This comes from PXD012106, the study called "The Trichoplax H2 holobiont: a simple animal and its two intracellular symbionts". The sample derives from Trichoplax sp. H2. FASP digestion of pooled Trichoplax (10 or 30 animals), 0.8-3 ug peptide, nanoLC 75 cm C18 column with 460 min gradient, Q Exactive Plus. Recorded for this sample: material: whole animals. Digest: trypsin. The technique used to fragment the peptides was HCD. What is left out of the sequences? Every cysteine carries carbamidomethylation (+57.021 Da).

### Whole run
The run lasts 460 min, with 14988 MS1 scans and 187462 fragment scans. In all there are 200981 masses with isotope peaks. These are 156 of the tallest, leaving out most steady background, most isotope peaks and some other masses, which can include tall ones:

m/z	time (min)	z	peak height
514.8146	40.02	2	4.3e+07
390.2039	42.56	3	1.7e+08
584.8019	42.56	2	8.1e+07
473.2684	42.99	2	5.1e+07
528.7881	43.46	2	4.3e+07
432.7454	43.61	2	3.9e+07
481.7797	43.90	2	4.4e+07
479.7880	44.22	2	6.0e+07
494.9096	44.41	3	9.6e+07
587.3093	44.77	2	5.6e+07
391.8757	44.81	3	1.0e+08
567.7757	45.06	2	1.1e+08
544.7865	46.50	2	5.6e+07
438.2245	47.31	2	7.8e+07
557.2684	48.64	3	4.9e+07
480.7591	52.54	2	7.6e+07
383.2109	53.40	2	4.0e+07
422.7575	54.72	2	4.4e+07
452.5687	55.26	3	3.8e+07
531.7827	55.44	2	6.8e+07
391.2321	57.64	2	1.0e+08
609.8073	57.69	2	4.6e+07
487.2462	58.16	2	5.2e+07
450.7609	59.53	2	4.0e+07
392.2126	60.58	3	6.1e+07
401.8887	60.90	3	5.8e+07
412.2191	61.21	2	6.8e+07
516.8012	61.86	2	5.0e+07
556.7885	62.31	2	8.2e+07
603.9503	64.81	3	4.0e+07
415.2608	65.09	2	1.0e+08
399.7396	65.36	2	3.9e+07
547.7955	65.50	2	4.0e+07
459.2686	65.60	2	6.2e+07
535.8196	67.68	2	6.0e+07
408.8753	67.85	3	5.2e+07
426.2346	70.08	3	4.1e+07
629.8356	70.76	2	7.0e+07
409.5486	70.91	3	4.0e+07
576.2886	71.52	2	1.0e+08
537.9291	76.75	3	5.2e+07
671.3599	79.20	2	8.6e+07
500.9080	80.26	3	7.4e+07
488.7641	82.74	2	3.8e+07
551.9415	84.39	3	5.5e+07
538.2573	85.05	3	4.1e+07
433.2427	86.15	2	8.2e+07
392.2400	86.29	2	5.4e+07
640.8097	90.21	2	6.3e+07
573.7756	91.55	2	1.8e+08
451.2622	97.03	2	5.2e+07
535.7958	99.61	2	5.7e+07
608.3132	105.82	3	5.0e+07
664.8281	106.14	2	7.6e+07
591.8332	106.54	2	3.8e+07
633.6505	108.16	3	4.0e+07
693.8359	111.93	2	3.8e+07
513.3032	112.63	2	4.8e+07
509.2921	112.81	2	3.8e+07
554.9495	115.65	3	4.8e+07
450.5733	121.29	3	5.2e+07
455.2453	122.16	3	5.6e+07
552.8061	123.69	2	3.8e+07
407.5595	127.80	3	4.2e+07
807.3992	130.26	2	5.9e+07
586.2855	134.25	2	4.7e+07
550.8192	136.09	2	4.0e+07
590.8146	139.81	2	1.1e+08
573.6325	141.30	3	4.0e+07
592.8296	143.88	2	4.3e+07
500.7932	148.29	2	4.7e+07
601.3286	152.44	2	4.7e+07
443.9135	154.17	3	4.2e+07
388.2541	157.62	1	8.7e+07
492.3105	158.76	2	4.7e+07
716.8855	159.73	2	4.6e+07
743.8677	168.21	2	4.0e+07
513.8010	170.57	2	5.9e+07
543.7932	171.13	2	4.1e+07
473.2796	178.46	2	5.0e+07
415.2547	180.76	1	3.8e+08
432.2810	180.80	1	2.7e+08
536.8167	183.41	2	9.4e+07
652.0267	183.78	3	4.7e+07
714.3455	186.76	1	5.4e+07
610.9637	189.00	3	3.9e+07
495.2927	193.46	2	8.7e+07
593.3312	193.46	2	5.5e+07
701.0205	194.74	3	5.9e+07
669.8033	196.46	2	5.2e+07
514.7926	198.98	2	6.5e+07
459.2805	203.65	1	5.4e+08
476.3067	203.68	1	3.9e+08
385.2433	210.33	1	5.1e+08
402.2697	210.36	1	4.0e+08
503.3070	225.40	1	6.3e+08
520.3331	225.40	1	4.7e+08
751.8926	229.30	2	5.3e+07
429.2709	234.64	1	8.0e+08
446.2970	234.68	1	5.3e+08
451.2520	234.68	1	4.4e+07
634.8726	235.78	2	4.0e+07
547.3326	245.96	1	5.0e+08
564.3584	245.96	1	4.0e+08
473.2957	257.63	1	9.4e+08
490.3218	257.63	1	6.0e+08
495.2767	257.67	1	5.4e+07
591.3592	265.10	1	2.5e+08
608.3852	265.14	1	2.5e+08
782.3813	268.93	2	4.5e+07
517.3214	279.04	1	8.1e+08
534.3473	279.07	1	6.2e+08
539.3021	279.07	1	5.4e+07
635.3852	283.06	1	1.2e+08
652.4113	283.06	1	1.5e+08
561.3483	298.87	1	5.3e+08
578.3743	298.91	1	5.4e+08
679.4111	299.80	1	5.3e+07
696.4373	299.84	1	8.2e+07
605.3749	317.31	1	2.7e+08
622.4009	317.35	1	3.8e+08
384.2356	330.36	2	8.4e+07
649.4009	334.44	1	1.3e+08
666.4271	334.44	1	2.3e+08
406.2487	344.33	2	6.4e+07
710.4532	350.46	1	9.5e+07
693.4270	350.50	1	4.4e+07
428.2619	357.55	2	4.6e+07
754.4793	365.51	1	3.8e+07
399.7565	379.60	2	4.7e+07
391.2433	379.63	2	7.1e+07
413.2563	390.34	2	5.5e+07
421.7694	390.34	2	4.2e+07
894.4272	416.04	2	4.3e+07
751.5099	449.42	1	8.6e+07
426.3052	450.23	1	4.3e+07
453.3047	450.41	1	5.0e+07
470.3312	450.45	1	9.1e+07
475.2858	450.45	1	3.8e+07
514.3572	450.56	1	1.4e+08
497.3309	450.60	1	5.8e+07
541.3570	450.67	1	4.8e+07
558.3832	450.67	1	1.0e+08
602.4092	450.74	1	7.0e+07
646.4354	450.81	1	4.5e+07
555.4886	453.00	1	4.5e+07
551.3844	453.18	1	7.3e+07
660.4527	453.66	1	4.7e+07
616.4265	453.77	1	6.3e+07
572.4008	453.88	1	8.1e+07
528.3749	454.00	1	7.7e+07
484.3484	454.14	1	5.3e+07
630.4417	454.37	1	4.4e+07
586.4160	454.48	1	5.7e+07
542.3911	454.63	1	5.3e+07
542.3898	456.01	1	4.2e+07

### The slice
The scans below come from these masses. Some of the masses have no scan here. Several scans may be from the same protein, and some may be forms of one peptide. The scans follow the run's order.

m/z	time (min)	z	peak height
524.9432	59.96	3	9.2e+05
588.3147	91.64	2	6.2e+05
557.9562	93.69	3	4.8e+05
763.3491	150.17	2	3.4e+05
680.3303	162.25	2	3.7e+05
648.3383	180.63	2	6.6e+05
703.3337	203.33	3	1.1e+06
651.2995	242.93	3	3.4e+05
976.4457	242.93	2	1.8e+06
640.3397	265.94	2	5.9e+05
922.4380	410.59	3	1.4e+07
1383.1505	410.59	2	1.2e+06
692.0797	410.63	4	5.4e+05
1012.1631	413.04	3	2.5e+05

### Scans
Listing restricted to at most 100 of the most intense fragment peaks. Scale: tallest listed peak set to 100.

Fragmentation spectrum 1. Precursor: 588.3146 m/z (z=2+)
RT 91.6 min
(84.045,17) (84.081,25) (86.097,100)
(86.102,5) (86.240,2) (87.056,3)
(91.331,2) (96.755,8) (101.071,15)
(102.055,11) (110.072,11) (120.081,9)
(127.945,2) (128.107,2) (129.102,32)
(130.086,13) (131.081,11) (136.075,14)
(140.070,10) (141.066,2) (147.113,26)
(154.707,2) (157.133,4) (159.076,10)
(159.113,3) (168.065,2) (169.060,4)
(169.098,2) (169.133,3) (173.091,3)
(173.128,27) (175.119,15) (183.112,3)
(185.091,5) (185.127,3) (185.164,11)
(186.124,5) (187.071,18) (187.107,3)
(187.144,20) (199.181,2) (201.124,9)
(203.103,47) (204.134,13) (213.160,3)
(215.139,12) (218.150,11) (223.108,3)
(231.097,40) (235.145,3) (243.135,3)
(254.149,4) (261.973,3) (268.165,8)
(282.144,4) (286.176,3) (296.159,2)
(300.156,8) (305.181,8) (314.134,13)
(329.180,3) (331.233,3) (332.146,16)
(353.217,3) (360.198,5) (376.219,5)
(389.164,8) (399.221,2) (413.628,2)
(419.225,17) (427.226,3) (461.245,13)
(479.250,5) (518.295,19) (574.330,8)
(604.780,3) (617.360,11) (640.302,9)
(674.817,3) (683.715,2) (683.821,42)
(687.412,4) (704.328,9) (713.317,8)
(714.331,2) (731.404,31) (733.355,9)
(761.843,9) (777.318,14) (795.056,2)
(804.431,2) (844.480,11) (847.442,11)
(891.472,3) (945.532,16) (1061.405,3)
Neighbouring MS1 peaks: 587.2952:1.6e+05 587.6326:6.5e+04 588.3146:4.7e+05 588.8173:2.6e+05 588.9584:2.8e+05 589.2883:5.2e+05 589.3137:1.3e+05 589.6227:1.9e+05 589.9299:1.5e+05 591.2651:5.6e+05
Putative peptide: TETLNVVNTGK (near certain)
From: Rho-GAP domain-containing protein (TRIADDRAFT_32656, B3SBC8, Trichoplax adhaerens)
Identified fragments: imm(E-H2O) (84.045) | imm(K-NH3) (84.081) | imm(L/I) (86.097) | imm(N) (87.056) | imm(E) (102.055) | y1-H2O (129.102) | y1-NH3 (130.086) | y1 (147.113) | y2-H2O (186.124) | y2-NH3 (187.107) | a2 (203.103) | y2 (204.134) | b2 (231.097) | y3 (305.181) | b3-H2O (314.134) | int. TLN (329.180) | b3 (332.146) | y4 (419.225) | y5 (518.295) | y6 (617.360) | y7 (731.404) | y8 (844.480) | y9 (945.532)
Apparently also in the isolation window: EGLVSADDSSTKEDIAK (3+, m/z 588.96): b2 (187.071) | y2 (218.150) | b3 (300.156) | y3 (331.233) | b4 (399.221) | y8 (891.472)

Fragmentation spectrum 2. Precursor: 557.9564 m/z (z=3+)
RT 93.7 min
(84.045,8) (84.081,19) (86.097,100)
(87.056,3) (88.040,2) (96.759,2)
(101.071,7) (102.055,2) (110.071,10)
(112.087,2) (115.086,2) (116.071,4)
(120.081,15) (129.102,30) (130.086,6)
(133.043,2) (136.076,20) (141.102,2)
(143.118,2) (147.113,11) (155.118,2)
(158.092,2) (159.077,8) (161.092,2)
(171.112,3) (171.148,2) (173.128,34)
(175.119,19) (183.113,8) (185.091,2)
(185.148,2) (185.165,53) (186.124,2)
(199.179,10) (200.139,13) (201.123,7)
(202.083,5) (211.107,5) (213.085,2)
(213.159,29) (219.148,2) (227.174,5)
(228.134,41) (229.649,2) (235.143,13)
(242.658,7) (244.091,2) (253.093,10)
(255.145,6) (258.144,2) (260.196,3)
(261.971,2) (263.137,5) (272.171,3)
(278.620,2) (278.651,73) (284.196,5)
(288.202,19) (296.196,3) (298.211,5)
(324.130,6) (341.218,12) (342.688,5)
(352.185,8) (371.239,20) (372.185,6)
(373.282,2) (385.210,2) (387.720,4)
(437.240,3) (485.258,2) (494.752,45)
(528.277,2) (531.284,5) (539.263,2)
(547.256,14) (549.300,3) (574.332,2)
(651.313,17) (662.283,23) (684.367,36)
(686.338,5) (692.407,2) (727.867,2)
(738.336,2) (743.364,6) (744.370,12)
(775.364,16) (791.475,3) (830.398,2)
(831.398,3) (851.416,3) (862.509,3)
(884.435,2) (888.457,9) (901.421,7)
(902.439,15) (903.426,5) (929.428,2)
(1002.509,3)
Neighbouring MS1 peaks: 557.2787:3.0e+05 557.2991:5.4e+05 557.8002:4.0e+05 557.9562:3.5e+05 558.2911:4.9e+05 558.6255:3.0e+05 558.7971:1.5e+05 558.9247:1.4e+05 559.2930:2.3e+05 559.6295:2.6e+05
Putative peptide: RRQDFVADPTDVPR (near certain)
From: Uncharacterized protein (TRIADDRAFT_58388, B3S1Z0, Trichoplax adhaerens)
Identified fragments: imm(Q-NH3) (84.045) | imm(D) (88.040) | imm(Q) (101.071) | imm(R-NH3) (112.087) | imm(F) (120.081) | y1-NH3 (158.092) | y1 (175.119) | y3++ (186.124) | y2-NH3 (255.145) | y2 (272.171) | b4++ (278.651) | y6++ (342.688) | b5++ (352.185) | y3 (371.239) | b7++ (437.240) | y9++ (485.258) | b8++ (494.752) | b4-NH3 (539.263) | b11++ (651.313) | y6 (684.367) | b5-NH3 (686.338)
Apparently also in the isolation window: LVASPDQDIR (2+, m/z 557.30): b2 (213.159) | b3 (284.196) | y2 (288.202) | y4 (531.284) | y6 (743.364) | y7 (830.398)

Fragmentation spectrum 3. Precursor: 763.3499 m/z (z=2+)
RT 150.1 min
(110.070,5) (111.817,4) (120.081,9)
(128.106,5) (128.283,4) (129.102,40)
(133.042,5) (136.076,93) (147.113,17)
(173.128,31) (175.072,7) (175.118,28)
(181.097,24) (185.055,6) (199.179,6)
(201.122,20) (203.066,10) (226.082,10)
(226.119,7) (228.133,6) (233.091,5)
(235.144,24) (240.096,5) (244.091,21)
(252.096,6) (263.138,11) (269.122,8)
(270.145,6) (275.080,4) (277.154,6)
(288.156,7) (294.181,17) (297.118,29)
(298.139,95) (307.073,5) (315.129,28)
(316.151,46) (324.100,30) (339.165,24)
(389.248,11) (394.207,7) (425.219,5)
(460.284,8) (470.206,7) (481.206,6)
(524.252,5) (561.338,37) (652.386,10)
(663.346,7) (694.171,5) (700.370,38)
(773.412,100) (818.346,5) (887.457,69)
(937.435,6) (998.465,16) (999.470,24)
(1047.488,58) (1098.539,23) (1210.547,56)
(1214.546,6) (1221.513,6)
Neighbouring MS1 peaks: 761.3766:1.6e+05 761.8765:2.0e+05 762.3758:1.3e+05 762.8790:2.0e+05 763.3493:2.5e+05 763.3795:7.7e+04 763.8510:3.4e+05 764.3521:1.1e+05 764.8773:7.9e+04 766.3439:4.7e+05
Putative peptide: DSIYCNPDTATLR (near certain)
From: Uncharacterized protein (TRIADDRAFT_58178, B3S132, Trichoplax adhaerens)
Identified fragments: imm(C(cam)) (133.042) | imm(Y) (136.076) | int. SI-CO (173.128) | a2 (175.072) | y1 (175.118) | b2-H2O (185.055) | int. SI (201.122) | b2 (203.066) | int. CN (275.080) | int. IY (277.154) | a3 (288.156) | b3-H2O (298.139) | b3 (316.151) | int. YC (324.100) | y3 (389.248) | y4 (460.284) | y9++ (524.252) | y5 (561.338) | y7 (773.412) | y8 (887.457) | y9 (1047.488) | y10 (1210.547)

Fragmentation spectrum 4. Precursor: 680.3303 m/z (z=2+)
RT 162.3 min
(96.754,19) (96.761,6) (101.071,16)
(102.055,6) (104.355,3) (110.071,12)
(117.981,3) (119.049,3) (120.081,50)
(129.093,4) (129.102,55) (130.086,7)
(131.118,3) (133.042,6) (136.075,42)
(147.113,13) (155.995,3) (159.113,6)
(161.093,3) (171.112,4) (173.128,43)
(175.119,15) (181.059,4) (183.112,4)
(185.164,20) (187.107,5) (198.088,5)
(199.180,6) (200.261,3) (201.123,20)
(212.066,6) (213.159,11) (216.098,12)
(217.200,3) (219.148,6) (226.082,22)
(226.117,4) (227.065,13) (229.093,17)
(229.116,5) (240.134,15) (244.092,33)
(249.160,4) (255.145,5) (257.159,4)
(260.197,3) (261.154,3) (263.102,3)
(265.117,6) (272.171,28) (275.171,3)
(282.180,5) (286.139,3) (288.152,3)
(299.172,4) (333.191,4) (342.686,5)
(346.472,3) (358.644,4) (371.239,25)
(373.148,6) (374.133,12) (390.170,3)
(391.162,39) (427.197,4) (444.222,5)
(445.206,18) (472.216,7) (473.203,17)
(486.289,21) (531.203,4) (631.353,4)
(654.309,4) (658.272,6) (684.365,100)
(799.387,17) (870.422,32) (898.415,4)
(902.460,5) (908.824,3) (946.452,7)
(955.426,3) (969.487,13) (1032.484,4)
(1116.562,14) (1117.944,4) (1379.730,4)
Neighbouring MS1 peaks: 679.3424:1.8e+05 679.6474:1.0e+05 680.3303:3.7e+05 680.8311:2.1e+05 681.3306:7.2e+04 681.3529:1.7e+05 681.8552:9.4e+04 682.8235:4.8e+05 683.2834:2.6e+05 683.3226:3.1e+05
Relative to scan 2, this peptide measures about 312.20 Da lighter. Shared peaks include scan 2's y1, y2, y3, y6 and y6++.
Putative peptide: QDFVADPTDVPR (near certain)
From: Uncharacterized protein (TRIADDRAFT_58388, B3S1Z0, Trichoplax adhaerens)
Identified fragments: a1 (101.071) | imm(F) (120.081) | int. VA (171.112) | y1 (175.119) | a2 (216.098) | b2-H2O (226.082) | b2-NH3 (227.065) | b2 (244.092) | y2-NH3 (255.145) | int. DF (263.102) | y2 (272.171) | int. VAD (286.139) | y6++ (342.686) | y3 (371.239) | b3-H2O (373.148) | b3-NH3 (374.133) | b3 (391.162) | b4-H2O (472.216) | b4-NH3 (473.203) | y6 (684.365) | y7 (799.387) | y8 (870.422) | y9 (969.487) | y10 (1116.562)

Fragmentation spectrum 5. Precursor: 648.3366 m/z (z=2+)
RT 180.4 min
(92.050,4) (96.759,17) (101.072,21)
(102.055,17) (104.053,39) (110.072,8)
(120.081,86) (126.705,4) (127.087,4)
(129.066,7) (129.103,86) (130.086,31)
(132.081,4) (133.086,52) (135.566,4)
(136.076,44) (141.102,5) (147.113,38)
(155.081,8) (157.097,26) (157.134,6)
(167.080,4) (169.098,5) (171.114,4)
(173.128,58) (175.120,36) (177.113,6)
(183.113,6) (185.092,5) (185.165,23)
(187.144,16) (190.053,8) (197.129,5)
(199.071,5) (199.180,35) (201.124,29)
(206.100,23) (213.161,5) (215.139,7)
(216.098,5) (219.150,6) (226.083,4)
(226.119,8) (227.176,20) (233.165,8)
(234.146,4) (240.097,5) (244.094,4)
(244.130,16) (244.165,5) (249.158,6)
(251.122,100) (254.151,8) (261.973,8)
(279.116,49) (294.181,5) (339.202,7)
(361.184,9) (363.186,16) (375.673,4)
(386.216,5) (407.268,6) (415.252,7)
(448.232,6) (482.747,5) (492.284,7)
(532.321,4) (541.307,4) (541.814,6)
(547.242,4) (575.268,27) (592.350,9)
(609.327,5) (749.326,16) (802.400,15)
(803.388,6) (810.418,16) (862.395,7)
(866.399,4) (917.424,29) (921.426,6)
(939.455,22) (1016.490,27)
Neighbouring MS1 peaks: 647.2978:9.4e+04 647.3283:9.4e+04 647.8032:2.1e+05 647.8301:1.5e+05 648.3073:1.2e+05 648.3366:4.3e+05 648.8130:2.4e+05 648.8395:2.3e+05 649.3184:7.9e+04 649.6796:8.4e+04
Putative peptide: GVSLEAM(ox)GQLFK (near certain)
From: Major facilitator superfamily (MFS) profile domain-containing protein (TRIADDRAFT_64243, B3S799, Trichoplax adhaerens)
Identified fragments: imm(Q) (101.072) | imm(E) (102.055) | imm(M) (104.053) | imm(F) (120.081) | a2 (129.103) | y1-NH3 (130.086) | y1 (147.113) | b2 (157.097) | b3-H2O (226.119) | b3 (244.130) | y2 (294.181) | b4-H2O (339.202) | y3 (407.268) | y5 (592.350) | y7 (810.418) | y8 (939.455)
Apparently also in the isolation window: MFVDLNPDSEK (2+, m/z 647.80): b2 (279.116) | y3 (363.186) | y5 (575.268) | y7 (802.400) | y8 (917.424) | y9 (1016.490)

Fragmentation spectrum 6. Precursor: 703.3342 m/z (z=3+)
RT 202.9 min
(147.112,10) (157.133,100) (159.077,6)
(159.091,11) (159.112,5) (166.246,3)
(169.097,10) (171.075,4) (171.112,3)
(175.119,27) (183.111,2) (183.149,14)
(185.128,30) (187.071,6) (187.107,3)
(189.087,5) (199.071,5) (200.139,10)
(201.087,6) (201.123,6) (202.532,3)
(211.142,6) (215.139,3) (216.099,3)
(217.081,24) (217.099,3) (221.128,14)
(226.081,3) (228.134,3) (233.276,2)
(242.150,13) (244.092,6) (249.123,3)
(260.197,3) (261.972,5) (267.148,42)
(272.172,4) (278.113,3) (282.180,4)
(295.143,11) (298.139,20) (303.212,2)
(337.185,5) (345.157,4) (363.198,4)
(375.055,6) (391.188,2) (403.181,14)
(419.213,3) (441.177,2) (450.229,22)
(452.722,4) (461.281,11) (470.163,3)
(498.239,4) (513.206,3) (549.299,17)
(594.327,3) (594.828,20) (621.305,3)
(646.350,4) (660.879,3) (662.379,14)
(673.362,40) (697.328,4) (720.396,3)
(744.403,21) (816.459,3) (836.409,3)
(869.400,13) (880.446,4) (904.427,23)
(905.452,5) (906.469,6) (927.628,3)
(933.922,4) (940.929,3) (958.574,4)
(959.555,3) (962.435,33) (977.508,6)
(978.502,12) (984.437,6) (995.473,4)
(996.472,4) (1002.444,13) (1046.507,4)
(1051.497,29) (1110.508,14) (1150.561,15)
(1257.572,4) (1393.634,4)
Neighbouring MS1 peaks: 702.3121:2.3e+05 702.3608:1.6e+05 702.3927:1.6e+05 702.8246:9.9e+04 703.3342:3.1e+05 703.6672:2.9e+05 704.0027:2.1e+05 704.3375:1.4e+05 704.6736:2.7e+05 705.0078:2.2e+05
Putative peptide: AIGEGTWNEVFCAPDSAKR (near certain)
From: Major facilitator superfamily (MFS) profile domain-containing protein (TRIADDRAFT_64243, B3S799, Trichoplax adhaerens)
Identified fragments: a2 (157.133) | int. GT (159.077) | imm(W) (159.091) | int. AP (169.097) | int. IG (171.112) | y1 (175.119) | b2 (185.128) | int. GE (187.071) | int. AK (200.139) | int. NE-CO (216.099) | int. NE-H2O (226.081) | b3 (242.150) | int. NE (244.092) | y2 (303.212) | y6++ (337.185) | int. GTW (345.157) | y8++ (452.722) | y4 (461.281) | y6 (673.362) | y12++ (697.328) | y7 (744.403) | y15++ (869.400) | y8 (904.427) | y16++ (933.922) | y17++ (962.435) | y9 (1051.497) | y10 (1150.561) | y12 (1393.634)

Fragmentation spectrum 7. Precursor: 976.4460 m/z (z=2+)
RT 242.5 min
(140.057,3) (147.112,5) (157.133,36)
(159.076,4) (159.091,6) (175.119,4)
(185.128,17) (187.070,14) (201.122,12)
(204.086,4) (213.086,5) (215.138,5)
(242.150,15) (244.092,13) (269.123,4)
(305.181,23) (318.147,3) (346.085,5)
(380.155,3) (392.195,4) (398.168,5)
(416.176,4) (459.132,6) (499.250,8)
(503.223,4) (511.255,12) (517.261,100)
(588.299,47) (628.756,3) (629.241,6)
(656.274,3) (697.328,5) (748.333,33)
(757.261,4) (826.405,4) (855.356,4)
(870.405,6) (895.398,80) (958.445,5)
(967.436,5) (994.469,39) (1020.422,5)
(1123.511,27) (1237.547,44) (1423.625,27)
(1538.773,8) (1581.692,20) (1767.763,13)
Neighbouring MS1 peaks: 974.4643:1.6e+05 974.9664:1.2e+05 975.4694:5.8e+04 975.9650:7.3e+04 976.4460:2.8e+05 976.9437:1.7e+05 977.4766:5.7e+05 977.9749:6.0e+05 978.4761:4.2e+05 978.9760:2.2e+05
Compared with scan 6, this peptide measures about 156.10 Da lighter. Recurring here: that scan's b2 and b3. Shifted by that mass: that scan's y2 to 147.112 (y1 here), y4 to 305.181 (y3 here), y6 to 517.261 (y5 here), y7 to 588.299 (y6 here), y8 to 748.333 (y7 here).
Putative peptide: AIGEGTWNEVFCAPDSAK (near certain)
From: Major facilitator superfamily (MFS) profile domain-containing protein (TRIADDRAFT_64243, B3S799, Trichoplax adhaerens)
Identified fragments: y1 (147.112) | a2 (157.133) | int. GT (159.076) | imm(W) (159.091) | b2 (185.128) | int. GE (187.070) | y2-NH3 (201.122) | int. PD (213.086) | b3 (242.150) | int. NE (244.092) | y3 (305.181) | y5-H2O (499.250) | b6-H2O (511.255) | y5 (517.261) | y6 (588.299) | b7-H2O (697.328) | y7 (748.333) | y8 (895.398) | prec-H2O++ (967.436) | y9 (994.469) | y10 (1123.511) | y11 (1237.547) | y12 (1423.625) | y14 (1581.692) | y16 (1767.763)

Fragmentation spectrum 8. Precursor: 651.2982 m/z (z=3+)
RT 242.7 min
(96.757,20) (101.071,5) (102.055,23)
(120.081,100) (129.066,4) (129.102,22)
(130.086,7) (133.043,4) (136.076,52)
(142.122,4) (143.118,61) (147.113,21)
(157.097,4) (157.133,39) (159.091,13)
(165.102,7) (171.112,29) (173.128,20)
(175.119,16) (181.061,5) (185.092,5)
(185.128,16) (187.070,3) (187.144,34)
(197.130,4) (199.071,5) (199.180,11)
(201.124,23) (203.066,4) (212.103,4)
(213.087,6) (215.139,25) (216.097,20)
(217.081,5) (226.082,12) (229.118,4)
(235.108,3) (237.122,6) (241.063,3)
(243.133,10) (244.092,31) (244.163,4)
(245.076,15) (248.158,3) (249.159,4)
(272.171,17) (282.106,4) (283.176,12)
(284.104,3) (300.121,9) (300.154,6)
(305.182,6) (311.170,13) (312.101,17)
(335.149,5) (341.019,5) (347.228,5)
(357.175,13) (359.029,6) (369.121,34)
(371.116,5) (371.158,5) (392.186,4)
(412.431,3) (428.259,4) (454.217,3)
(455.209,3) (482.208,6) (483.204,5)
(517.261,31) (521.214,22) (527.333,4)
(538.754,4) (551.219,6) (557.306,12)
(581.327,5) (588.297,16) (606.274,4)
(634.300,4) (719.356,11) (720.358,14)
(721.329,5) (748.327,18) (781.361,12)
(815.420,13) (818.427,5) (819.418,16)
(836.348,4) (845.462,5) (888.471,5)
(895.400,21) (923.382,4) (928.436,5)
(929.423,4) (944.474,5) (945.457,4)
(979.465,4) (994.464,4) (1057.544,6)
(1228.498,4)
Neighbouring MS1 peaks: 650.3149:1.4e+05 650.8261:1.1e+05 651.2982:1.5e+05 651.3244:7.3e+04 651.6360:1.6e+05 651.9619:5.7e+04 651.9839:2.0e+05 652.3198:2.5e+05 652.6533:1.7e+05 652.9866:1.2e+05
The same neutral mass as scan 7, in a different charge state and at about the same time. The peaks in common include that scan's b2, y1, y3, y5, y6, y7, y8 and y9.
Putative peptide: AIGEGTWNEVFCAPDSAK (very likely)
From: Major facilitator superfamily (MFS) profile domain-containing protein (TRIADDRAFT_64243, B3S799, Trichoplax adhaerens)
Identified fragments: imm(E) (102.055) | imm(F) (120.081) | y1-H2O (129.102) | y1-NH3 (130.086) | imm(C(cam)) (133.043) | y1 (147.113) | a2 (157.133) | imm(W) (159.091) | b2 (185.128) | y2-NH3 (201.124) | int. GEG-H2O (226.082) | int. GEG (244.092) | int. PDS-H2O (282.106) | int. PDS (300.121) | int. IGE (300.154) | y3 (305.182) | int. IGEG (357.175) | int. APDS (371.158) | y5 (517.261) | y6 (588.297) | y7 (748.327) | y8 (895.400) | y9 (994.464)

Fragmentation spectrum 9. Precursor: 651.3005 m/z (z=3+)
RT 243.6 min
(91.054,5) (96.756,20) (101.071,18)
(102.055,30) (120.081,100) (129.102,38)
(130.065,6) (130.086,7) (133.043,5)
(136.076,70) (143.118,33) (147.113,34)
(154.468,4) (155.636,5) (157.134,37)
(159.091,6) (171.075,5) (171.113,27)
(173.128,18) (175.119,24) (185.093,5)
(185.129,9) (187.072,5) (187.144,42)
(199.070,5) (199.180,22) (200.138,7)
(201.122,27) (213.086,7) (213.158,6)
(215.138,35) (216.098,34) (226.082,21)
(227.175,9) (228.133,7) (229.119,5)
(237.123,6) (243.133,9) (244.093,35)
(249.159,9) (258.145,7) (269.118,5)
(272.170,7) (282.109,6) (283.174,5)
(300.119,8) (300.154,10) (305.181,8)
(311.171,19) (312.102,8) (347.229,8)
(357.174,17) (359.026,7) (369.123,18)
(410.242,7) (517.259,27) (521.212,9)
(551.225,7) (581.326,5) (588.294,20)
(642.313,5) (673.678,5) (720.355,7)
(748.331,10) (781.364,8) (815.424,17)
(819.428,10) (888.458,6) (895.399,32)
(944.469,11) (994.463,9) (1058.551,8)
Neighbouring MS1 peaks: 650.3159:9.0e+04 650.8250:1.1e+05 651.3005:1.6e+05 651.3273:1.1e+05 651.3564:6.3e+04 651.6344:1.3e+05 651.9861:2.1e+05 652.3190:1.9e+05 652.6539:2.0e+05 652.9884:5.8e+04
Same neutral mass as scan 7, in a different charge state. Recurring here: scan 7's b2, y1, y3, y5, y6, y7, y8 and y9.
Putative peptide: AIGEGTWNEVFCAPDSAK (very likely)
From: Major facilitator superfamily (MFS) profile domain-containing protein (TRIADDRAFT_64243, B3S799, Trichoplax adhaerens)
Identified fragments: imm(E) (102.055) | imm(F) (120.081) | y1-H2O (129.102) | y1-NH3 (130.086) | imm(C(cam)) (133.043) | y1 (147.113) | a2 (157.134) | imm(W) (159.091) | b2 (185.129) | y2-H2O (200.138) | y2-NH3 (201.122) | int. GEG-H2O (226.082) | int. GEG (244.093) | int. PDS-H2O (282.109) | int. PDS (300.119) | int. IGE (300.154) | y3 (305.181) | int. IGEG (357.174) | y5 (517.259) | y6 (588.294) | y7 (748.331) | y8 (895.399) | y9 (994.463)

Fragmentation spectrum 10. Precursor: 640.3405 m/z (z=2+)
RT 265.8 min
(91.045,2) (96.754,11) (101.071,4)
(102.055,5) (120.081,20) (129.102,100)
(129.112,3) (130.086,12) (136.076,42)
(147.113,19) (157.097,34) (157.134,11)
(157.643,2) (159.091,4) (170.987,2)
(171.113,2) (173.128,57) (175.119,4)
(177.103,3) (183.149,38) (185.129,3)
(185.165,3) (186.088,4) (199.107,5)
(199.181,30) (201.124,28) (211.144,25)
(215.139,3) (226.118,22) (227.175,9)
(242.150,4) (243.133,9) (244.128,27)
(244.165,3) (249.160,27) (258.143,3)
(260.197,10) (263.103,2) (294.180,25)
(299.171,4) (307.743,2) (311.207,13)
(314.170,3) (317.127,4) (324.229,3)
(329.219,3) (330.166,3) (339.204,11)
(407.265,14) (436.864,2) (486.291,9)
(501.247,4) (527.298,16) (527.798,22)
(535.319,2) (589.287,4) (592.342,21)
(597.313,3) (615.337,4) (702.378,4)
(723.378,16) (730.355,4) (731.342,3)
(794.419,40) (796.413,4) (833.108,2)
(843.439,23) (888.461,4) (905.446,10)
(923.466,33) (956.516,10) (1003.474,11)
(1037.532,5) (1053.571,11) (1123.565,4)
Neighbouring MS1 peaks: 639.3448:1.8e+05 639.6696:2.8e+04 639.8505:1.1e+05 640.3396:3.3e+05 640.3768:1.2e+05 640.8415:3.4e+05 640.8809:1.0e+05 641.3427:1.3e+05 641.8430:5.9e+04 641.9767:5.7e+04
Relative to scan 5, the neutral mass is about 15.99 Da lighter. Recurring here: scan 5's b2, b3, y1, y2, y3 and y5. Moved by the same mass: scan 5's y7 to 794.419, y8 to 923.466.
Putative peptide: GVSLEAMGQLFK (near certain)
From: Major facilitator superfamily (MFS) profile domain-containing protein (TRIADDRAFT_64243, B3S799, Trichoplax adhaerens)
Identified fragments: imm(Q) (101.071) | imm(E) (102.055) | imm(F) (120.081) | a2 (129.102) | y1-NH3 (130.086) | y1 (147.113) | b2 (157.097) | int. SL-CO (173.128) | int. GQ (186.088) | int. SL (201.124) | int. LE-CO (215.139) | b3-H2O (226.118) | int. QL (242.150) | int. LE (243.133) | b3 (244.128) | y2 (294.180) | int. GQL (299.171) | int. LEA (314.170) | int. MGQ (317.127) | int. SLE (330.166) | b4-H2O (339.204) | y3 (407.265) | y4 (535.319) | y5 (592.342) | y6 (723.378) | y7 (794.419) | y8-H2O (905.446) | y8 (923.466) | y10 (1123.565)
Apparently also in the isolation window: IIPLLDEPELK (2+, m/z 640.38): b2 (227.175) | y2 (260.197) | b3 (324.229) | y4 (486.291) | y5 (615.337) | y6 (730.355) | y7 (843.439)

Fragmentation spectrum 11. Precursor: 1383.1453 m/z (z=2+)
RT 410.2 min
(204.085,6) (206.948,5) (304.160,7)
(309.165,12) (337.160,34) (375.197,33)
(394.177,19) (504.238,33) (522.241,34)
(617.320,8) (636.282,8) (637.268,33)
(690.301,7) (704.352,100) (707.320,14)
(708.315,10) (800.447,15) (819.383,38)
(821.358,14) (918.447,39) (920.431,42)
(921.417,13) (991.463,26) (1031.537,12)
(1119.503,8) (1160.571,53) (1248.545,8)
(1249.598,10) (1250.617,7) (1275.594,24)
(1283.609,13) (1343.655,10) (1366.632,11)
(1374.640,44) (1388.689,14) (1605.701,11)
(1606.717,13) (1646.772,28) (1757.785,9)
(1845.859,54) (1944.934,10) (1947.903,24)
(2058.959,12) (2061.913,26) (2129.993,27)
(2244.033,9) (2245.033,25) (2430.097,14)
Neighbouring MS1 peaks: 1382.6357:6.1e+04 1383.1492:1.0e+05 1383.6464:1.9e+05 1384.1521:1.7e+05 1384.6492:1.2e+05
Putative peptide: AGAHGQNANVAQEELDEIVDSIEAER (very likely)
From: Major facilitator superfamily (MFS) profile domain-containing protein (TRIADDRAFT_64243, B3S799, Trichoplax adhaerens)
Identified fragments: y2 (304.160) | a4 (309.165) | b4 (337.160) | y3 (375.197) | b5 (394.177) | y4 (504.238) | b6 (522.241) | y5 (617.320) | b7 (636.282) | b8-NH3 (690.301) | y6 (704.352) | b8 (707.320) | y7 (819.383) | b9 (821.358) | y8 (918.447) | b10 (920.431) | b11 (991.463) | y9 (1031.537) | b12 (1119.503) | y10 (1160.571) | b13 (1248.545) | y11 (1275.594) | y23++ (1283.609) | prec-NH3++ (1374.640) | y12 (1388.689) | b16 (1605.701) | b16 isotope (1606.717) | y14 (1646.772) | y15-NH3 (1757.785) | y16 (1845.859) | y17 (1944.934) | y18 (2058.959) | b20 (2061.913) | y19 (2129.993) | y20 (2244.033) | b22-NH3 (2245.033)

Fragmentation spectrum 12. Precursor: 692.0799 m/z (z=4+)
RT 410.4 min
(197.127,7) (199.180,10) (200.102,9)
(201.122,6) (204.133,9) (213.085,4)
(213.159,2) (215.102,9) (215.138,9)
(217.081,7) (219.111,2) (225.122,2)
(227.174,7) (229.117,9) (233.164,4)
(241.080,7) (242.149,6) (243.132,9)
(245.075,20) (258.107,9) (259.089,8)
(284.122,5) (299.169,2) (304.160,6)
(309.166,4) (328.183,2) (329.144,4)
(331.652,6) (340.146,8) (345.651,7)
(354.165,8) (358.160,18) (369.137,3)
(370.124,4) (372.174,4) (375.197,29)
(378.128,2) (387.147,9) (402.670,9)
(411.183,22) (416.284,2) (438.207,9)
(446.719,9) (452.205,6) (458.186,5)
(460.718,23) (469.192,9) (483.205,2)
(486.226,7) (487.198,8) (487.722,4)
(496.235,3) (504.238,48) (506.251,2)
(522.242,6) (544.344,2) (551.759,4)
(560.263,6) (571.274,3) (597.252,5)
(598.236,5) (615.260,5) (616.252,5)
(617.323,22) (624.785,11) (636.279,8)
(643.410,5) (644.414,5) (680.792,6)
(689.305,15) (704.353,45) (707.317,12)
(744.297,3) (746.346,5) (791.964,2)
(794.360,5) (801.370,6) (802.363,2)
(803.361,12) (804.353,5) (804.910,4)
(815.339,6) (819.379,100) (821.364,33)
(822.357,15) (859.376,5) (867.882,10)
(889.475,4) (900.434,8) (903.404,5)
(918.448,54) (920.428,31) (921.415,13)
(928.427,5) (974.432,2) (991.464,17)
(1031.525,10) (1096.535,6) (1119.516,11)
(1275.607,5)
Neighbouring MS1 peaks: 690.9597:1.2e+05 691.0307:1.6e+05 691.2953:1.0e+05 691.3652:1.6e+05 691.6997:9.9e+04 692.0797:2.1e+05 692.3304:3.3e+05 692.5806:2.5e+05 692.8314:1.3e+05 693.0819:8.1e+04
Same neutral mass as scan 11, at another charge and at about the same time. The peaks in common include that scan's y3, y4, y5, y6, y7, y8, y9 and y11.
Putative peptide: AGAHGQNANVAQEELDEIVDSIEAER (near certain)
From: Major facilitator superfamily (MFS) profile domain-containing protein (TRIADDRAFT_64243, B3S799, Trichoplax adhaerens)
Identified fragments: b3 (200.102) | int. SI (201.122) | int. IV (213.159) | int. VD (215.102) | int. EL-CO (215.138) | int. DE-CO (217.081) | int. EL-H2O (225.122) | int. LD (229.117) | int. EE-H2O (241.080) | int. EL (243.132) | int. DE (245.075) | int. QE (258.107) | int. EE (259.089) | int. VAQ (299.169) | y2 (304.160) | y5++ (309.166) | int. IVD (328.183) | int. AQE (329.144) | int. ELD-H2O (340.146) | b8-NH3++ (345.651) | b8++ (354.165) | int. ELD (358.160) | int. QEE-H2O (369.137) | int. EEL (372.174) | y3 (375.197) | int. QEE (387.147) | b9-NH3++ (402.670) | b9++ (411.183) | b10-NH3++ (452.205) | int. AQEE (458.186) | b10++ (460.718) | y4-H2O (486.226) | int. EELD (487.198) | b11-NH3++ (487.722) | b11++ (496.235) | y4 (504.238) | b6 (522.242) | b12++ (560.263) | y5 (617.323) | b13++ (624.785) | b7 (636.279) | b14-NH3++ (680.792) | b14++ (689.305) | y6 (704.353) | b8 (707.317) | b16-H2O++ (794.360) | y7-H2O (801.370) | b16++ (803.361) | y7 (819.379) | b9 (821.364) | b17-NH3++ (859.376) | b17++ (867.882) | y8-H2O (900.434) | b10-NH3 (903.404) | y8 (918.448) | b10 (920.428) | b11-NH3 (974.432) | b11 (991.464) | y9 (1031.525) | b12 (1119.516) | y11 (1275.607)

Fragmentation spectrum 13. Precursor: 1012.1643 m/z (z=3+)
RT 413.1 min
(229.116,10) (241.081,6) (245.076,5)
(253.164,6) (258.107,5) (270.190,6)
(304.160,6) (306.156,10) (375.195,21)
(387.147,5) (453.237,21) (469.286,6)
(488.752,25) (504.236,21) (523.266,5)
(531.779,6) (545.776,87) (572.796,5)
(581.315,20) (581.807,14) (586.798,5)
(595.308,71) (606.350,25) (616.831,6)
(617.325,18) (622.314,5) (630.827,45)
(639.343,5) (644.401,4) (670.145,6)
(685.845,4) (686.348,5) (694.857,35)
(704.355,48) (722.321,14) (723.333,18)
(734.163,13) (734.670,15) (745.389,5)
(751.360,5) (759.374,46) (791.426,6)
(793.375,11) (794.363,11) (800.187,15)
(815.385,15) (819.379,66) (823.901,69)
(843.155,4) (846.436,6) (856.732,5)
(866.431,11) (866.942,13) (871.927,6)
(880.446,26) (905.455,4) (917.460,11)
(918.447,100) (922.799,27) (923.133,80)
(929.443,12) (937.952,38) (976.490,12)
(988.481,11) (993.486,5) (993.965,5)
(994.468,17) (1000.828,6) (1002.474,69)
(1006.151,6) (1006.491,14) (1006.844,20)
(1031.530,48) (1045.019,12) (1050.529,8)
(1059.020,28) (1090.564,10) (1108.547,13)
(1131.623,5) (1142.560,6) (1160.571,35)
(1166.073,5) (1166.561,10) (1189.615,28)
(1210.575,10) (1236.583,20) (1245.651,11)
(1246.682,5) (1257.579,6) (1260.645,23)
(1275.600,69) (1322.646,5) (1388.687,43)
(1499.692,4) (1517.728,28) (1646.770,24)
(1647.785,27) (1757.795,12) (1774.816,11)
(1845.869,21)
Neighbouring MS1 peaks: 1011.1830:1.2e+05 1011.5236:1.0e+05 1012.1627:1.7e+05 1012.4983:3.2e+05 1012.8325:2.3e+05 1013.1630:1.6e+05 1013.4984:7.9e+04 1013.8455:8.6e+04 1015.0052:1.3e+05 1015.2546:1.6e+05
Against scan 12, the neutral mass is about 269.18 Da heavier. The peaks in common include that scan's y3, y4, y5, y6, y7, y8, y9 and y11. Shifted by that mass, divided by the ion's charge: scan 12's b3 to 469.286 (b5 here), b6 to 791.426 (b8 here), b7 to 905.455 (b9 here), b8 to 976.490 (b10 here), b8++ to 488.752 (b10++ here).
Putative peptide: LRAGAHGQNANVAQEELDEIVDSIEAER (near certain)
From: Major facilitator superfamily (MFS) profile domain-containing protein (TRIADDRAFT_64243, B3S799, Trichoplax adhaerens)
Identified fragments: int. LD (229.116) | int. DE (245.076) | b2-NH3 (253.164) | int. QE (258.107) | b2 (270.190) | y2 (304.160) | y3 (375.195) | int. QEE (387.147) | b9++ (453.237) | b5 (469.286) | b10++ (488.752) | y4 (504.236) | b11++ (545.776) | b12-NH3++ (586.798) | b12++ (595.308) | b6 (606.350) | y5 (617.325) | b13-NH3++ (622.314) | b13++ (630.827) | b14-H2O++ (685.845) | y6-H2O (686.348) | b14++ (694.857) | y6 (704.355) | b15++ (759.374) | b8 (791.426) | b16-NH3++ (815.385) | y7 (819.379) | b16++ (823.901) | b17-NH3++ (871.927) | b17++ (880.446) | b9 (905.455) | y8 (918.447) | b18-NH3++ (929.443) | b18++ (937.952) | b10 (976.490) | b19-H2O++ (993.486) | b19-NH3++ (993.965) | b19++ (1002.474) | prec-H2O+++ (1006.151) | prec-NH3+++ (1006.491) | y9 (1031.530) | b20++ (1059.020) | b11 (1090.564) | b21++ (1108.547) | y10-H2O (1142.560) | y10 (1160.571) | b22++ (1166.073) | b12 (1189.615) | y11-H2O (1257.579) | b13 (1260.645) | y11 (1275.600) | b14 (1388.687) | y13-H2O (1499.692) | b15 (1517.728) | b16 (1646.770) | b16 isotope (1647.785) | y15-NH3 (1757.795) | y15 (1774.816) | y16 (1845.869)

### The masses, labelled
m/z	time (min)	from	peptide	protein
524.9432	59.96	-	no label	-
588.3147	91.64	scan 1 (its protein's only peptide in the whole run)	TETLNVVNTGK	Rho-GAP domain-containing protein (B3SBC8) (rests on one peptide)
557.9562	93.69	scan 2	RRQDFVADPTDVPR	Uncharacterized protein (B3S1Z0)
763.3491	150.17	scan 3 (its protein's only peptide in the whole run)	DSIYCNPDTATLR	Uncharacterized protein (B3S132) (rests on one peptide)
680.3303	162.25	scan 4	QDFVADPTDVPR	Uncharacterized protein (B3S1Z0)
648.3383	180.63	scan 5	GVSLEAM(ox)GQLFK	Major facilitator superfamily (MFS) profile domain-containing protein (B3S799)
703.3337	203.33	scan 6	AIGEGTWNEVFCAPDSAKR	Major facilitator superfamily (MFS) profile domain-containing protein (B3S799)
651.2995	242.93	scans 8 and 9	AIGEGTWNEVFCAPDSAK	Major facilitator superfamily (MFS) profile domain-containing protein (B3S799)
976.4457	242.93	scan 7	AIGEGTWNEVFCAPDSAK	Major facilitator superfamily (MFS) profile domain-containing protein (B3S799)
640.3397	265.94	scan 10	GVSLEAMGQLFK	Major facilitator superfamily (MFS) profile domain-containing protein (B3S799)
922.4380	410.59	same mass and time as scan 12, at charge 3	AGAHGQNANVAQEELDEIVDSIEAER	Major facilitator superfamily (MFS) profile domain-containing protein (B3S799)
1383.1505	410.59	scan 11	AGAHGQNANVAQEELDEIVDSIEAER	Major facilitator superfamily (MFS) profile domain-containing protein (B3S799)
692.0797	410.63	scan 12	AGAHGQNANVAQEELDEIVDSIEAER	Major facilitator superfamily (MFS) profile domain-containing protein (B3S799)
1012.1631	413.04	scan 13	LRAGAHGQNANVAQEELDEIVDSIEAER	Major facilitator superfamily (MFS) profile domain-containing protein (B3S799)

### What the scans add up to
- Scans 2 and 4: 2 peptides of Uncharacterized protein (TRIADDRAFT_58388, B3S1Z0, Trichoplax adhaerens). These scans cover residues 159-172 of its 233 residues.
- Scans 5, 6, 7, 8, 9, 10, 11, 12 and 13: 5 peptides of Major facilitator superfamily (MFS) profile domain-containing protein (TRIADDRAFT_64243, B3S799, Trichoplax adhaerens). These scans cover residues 240-286 and 476-487 of its 499 residues.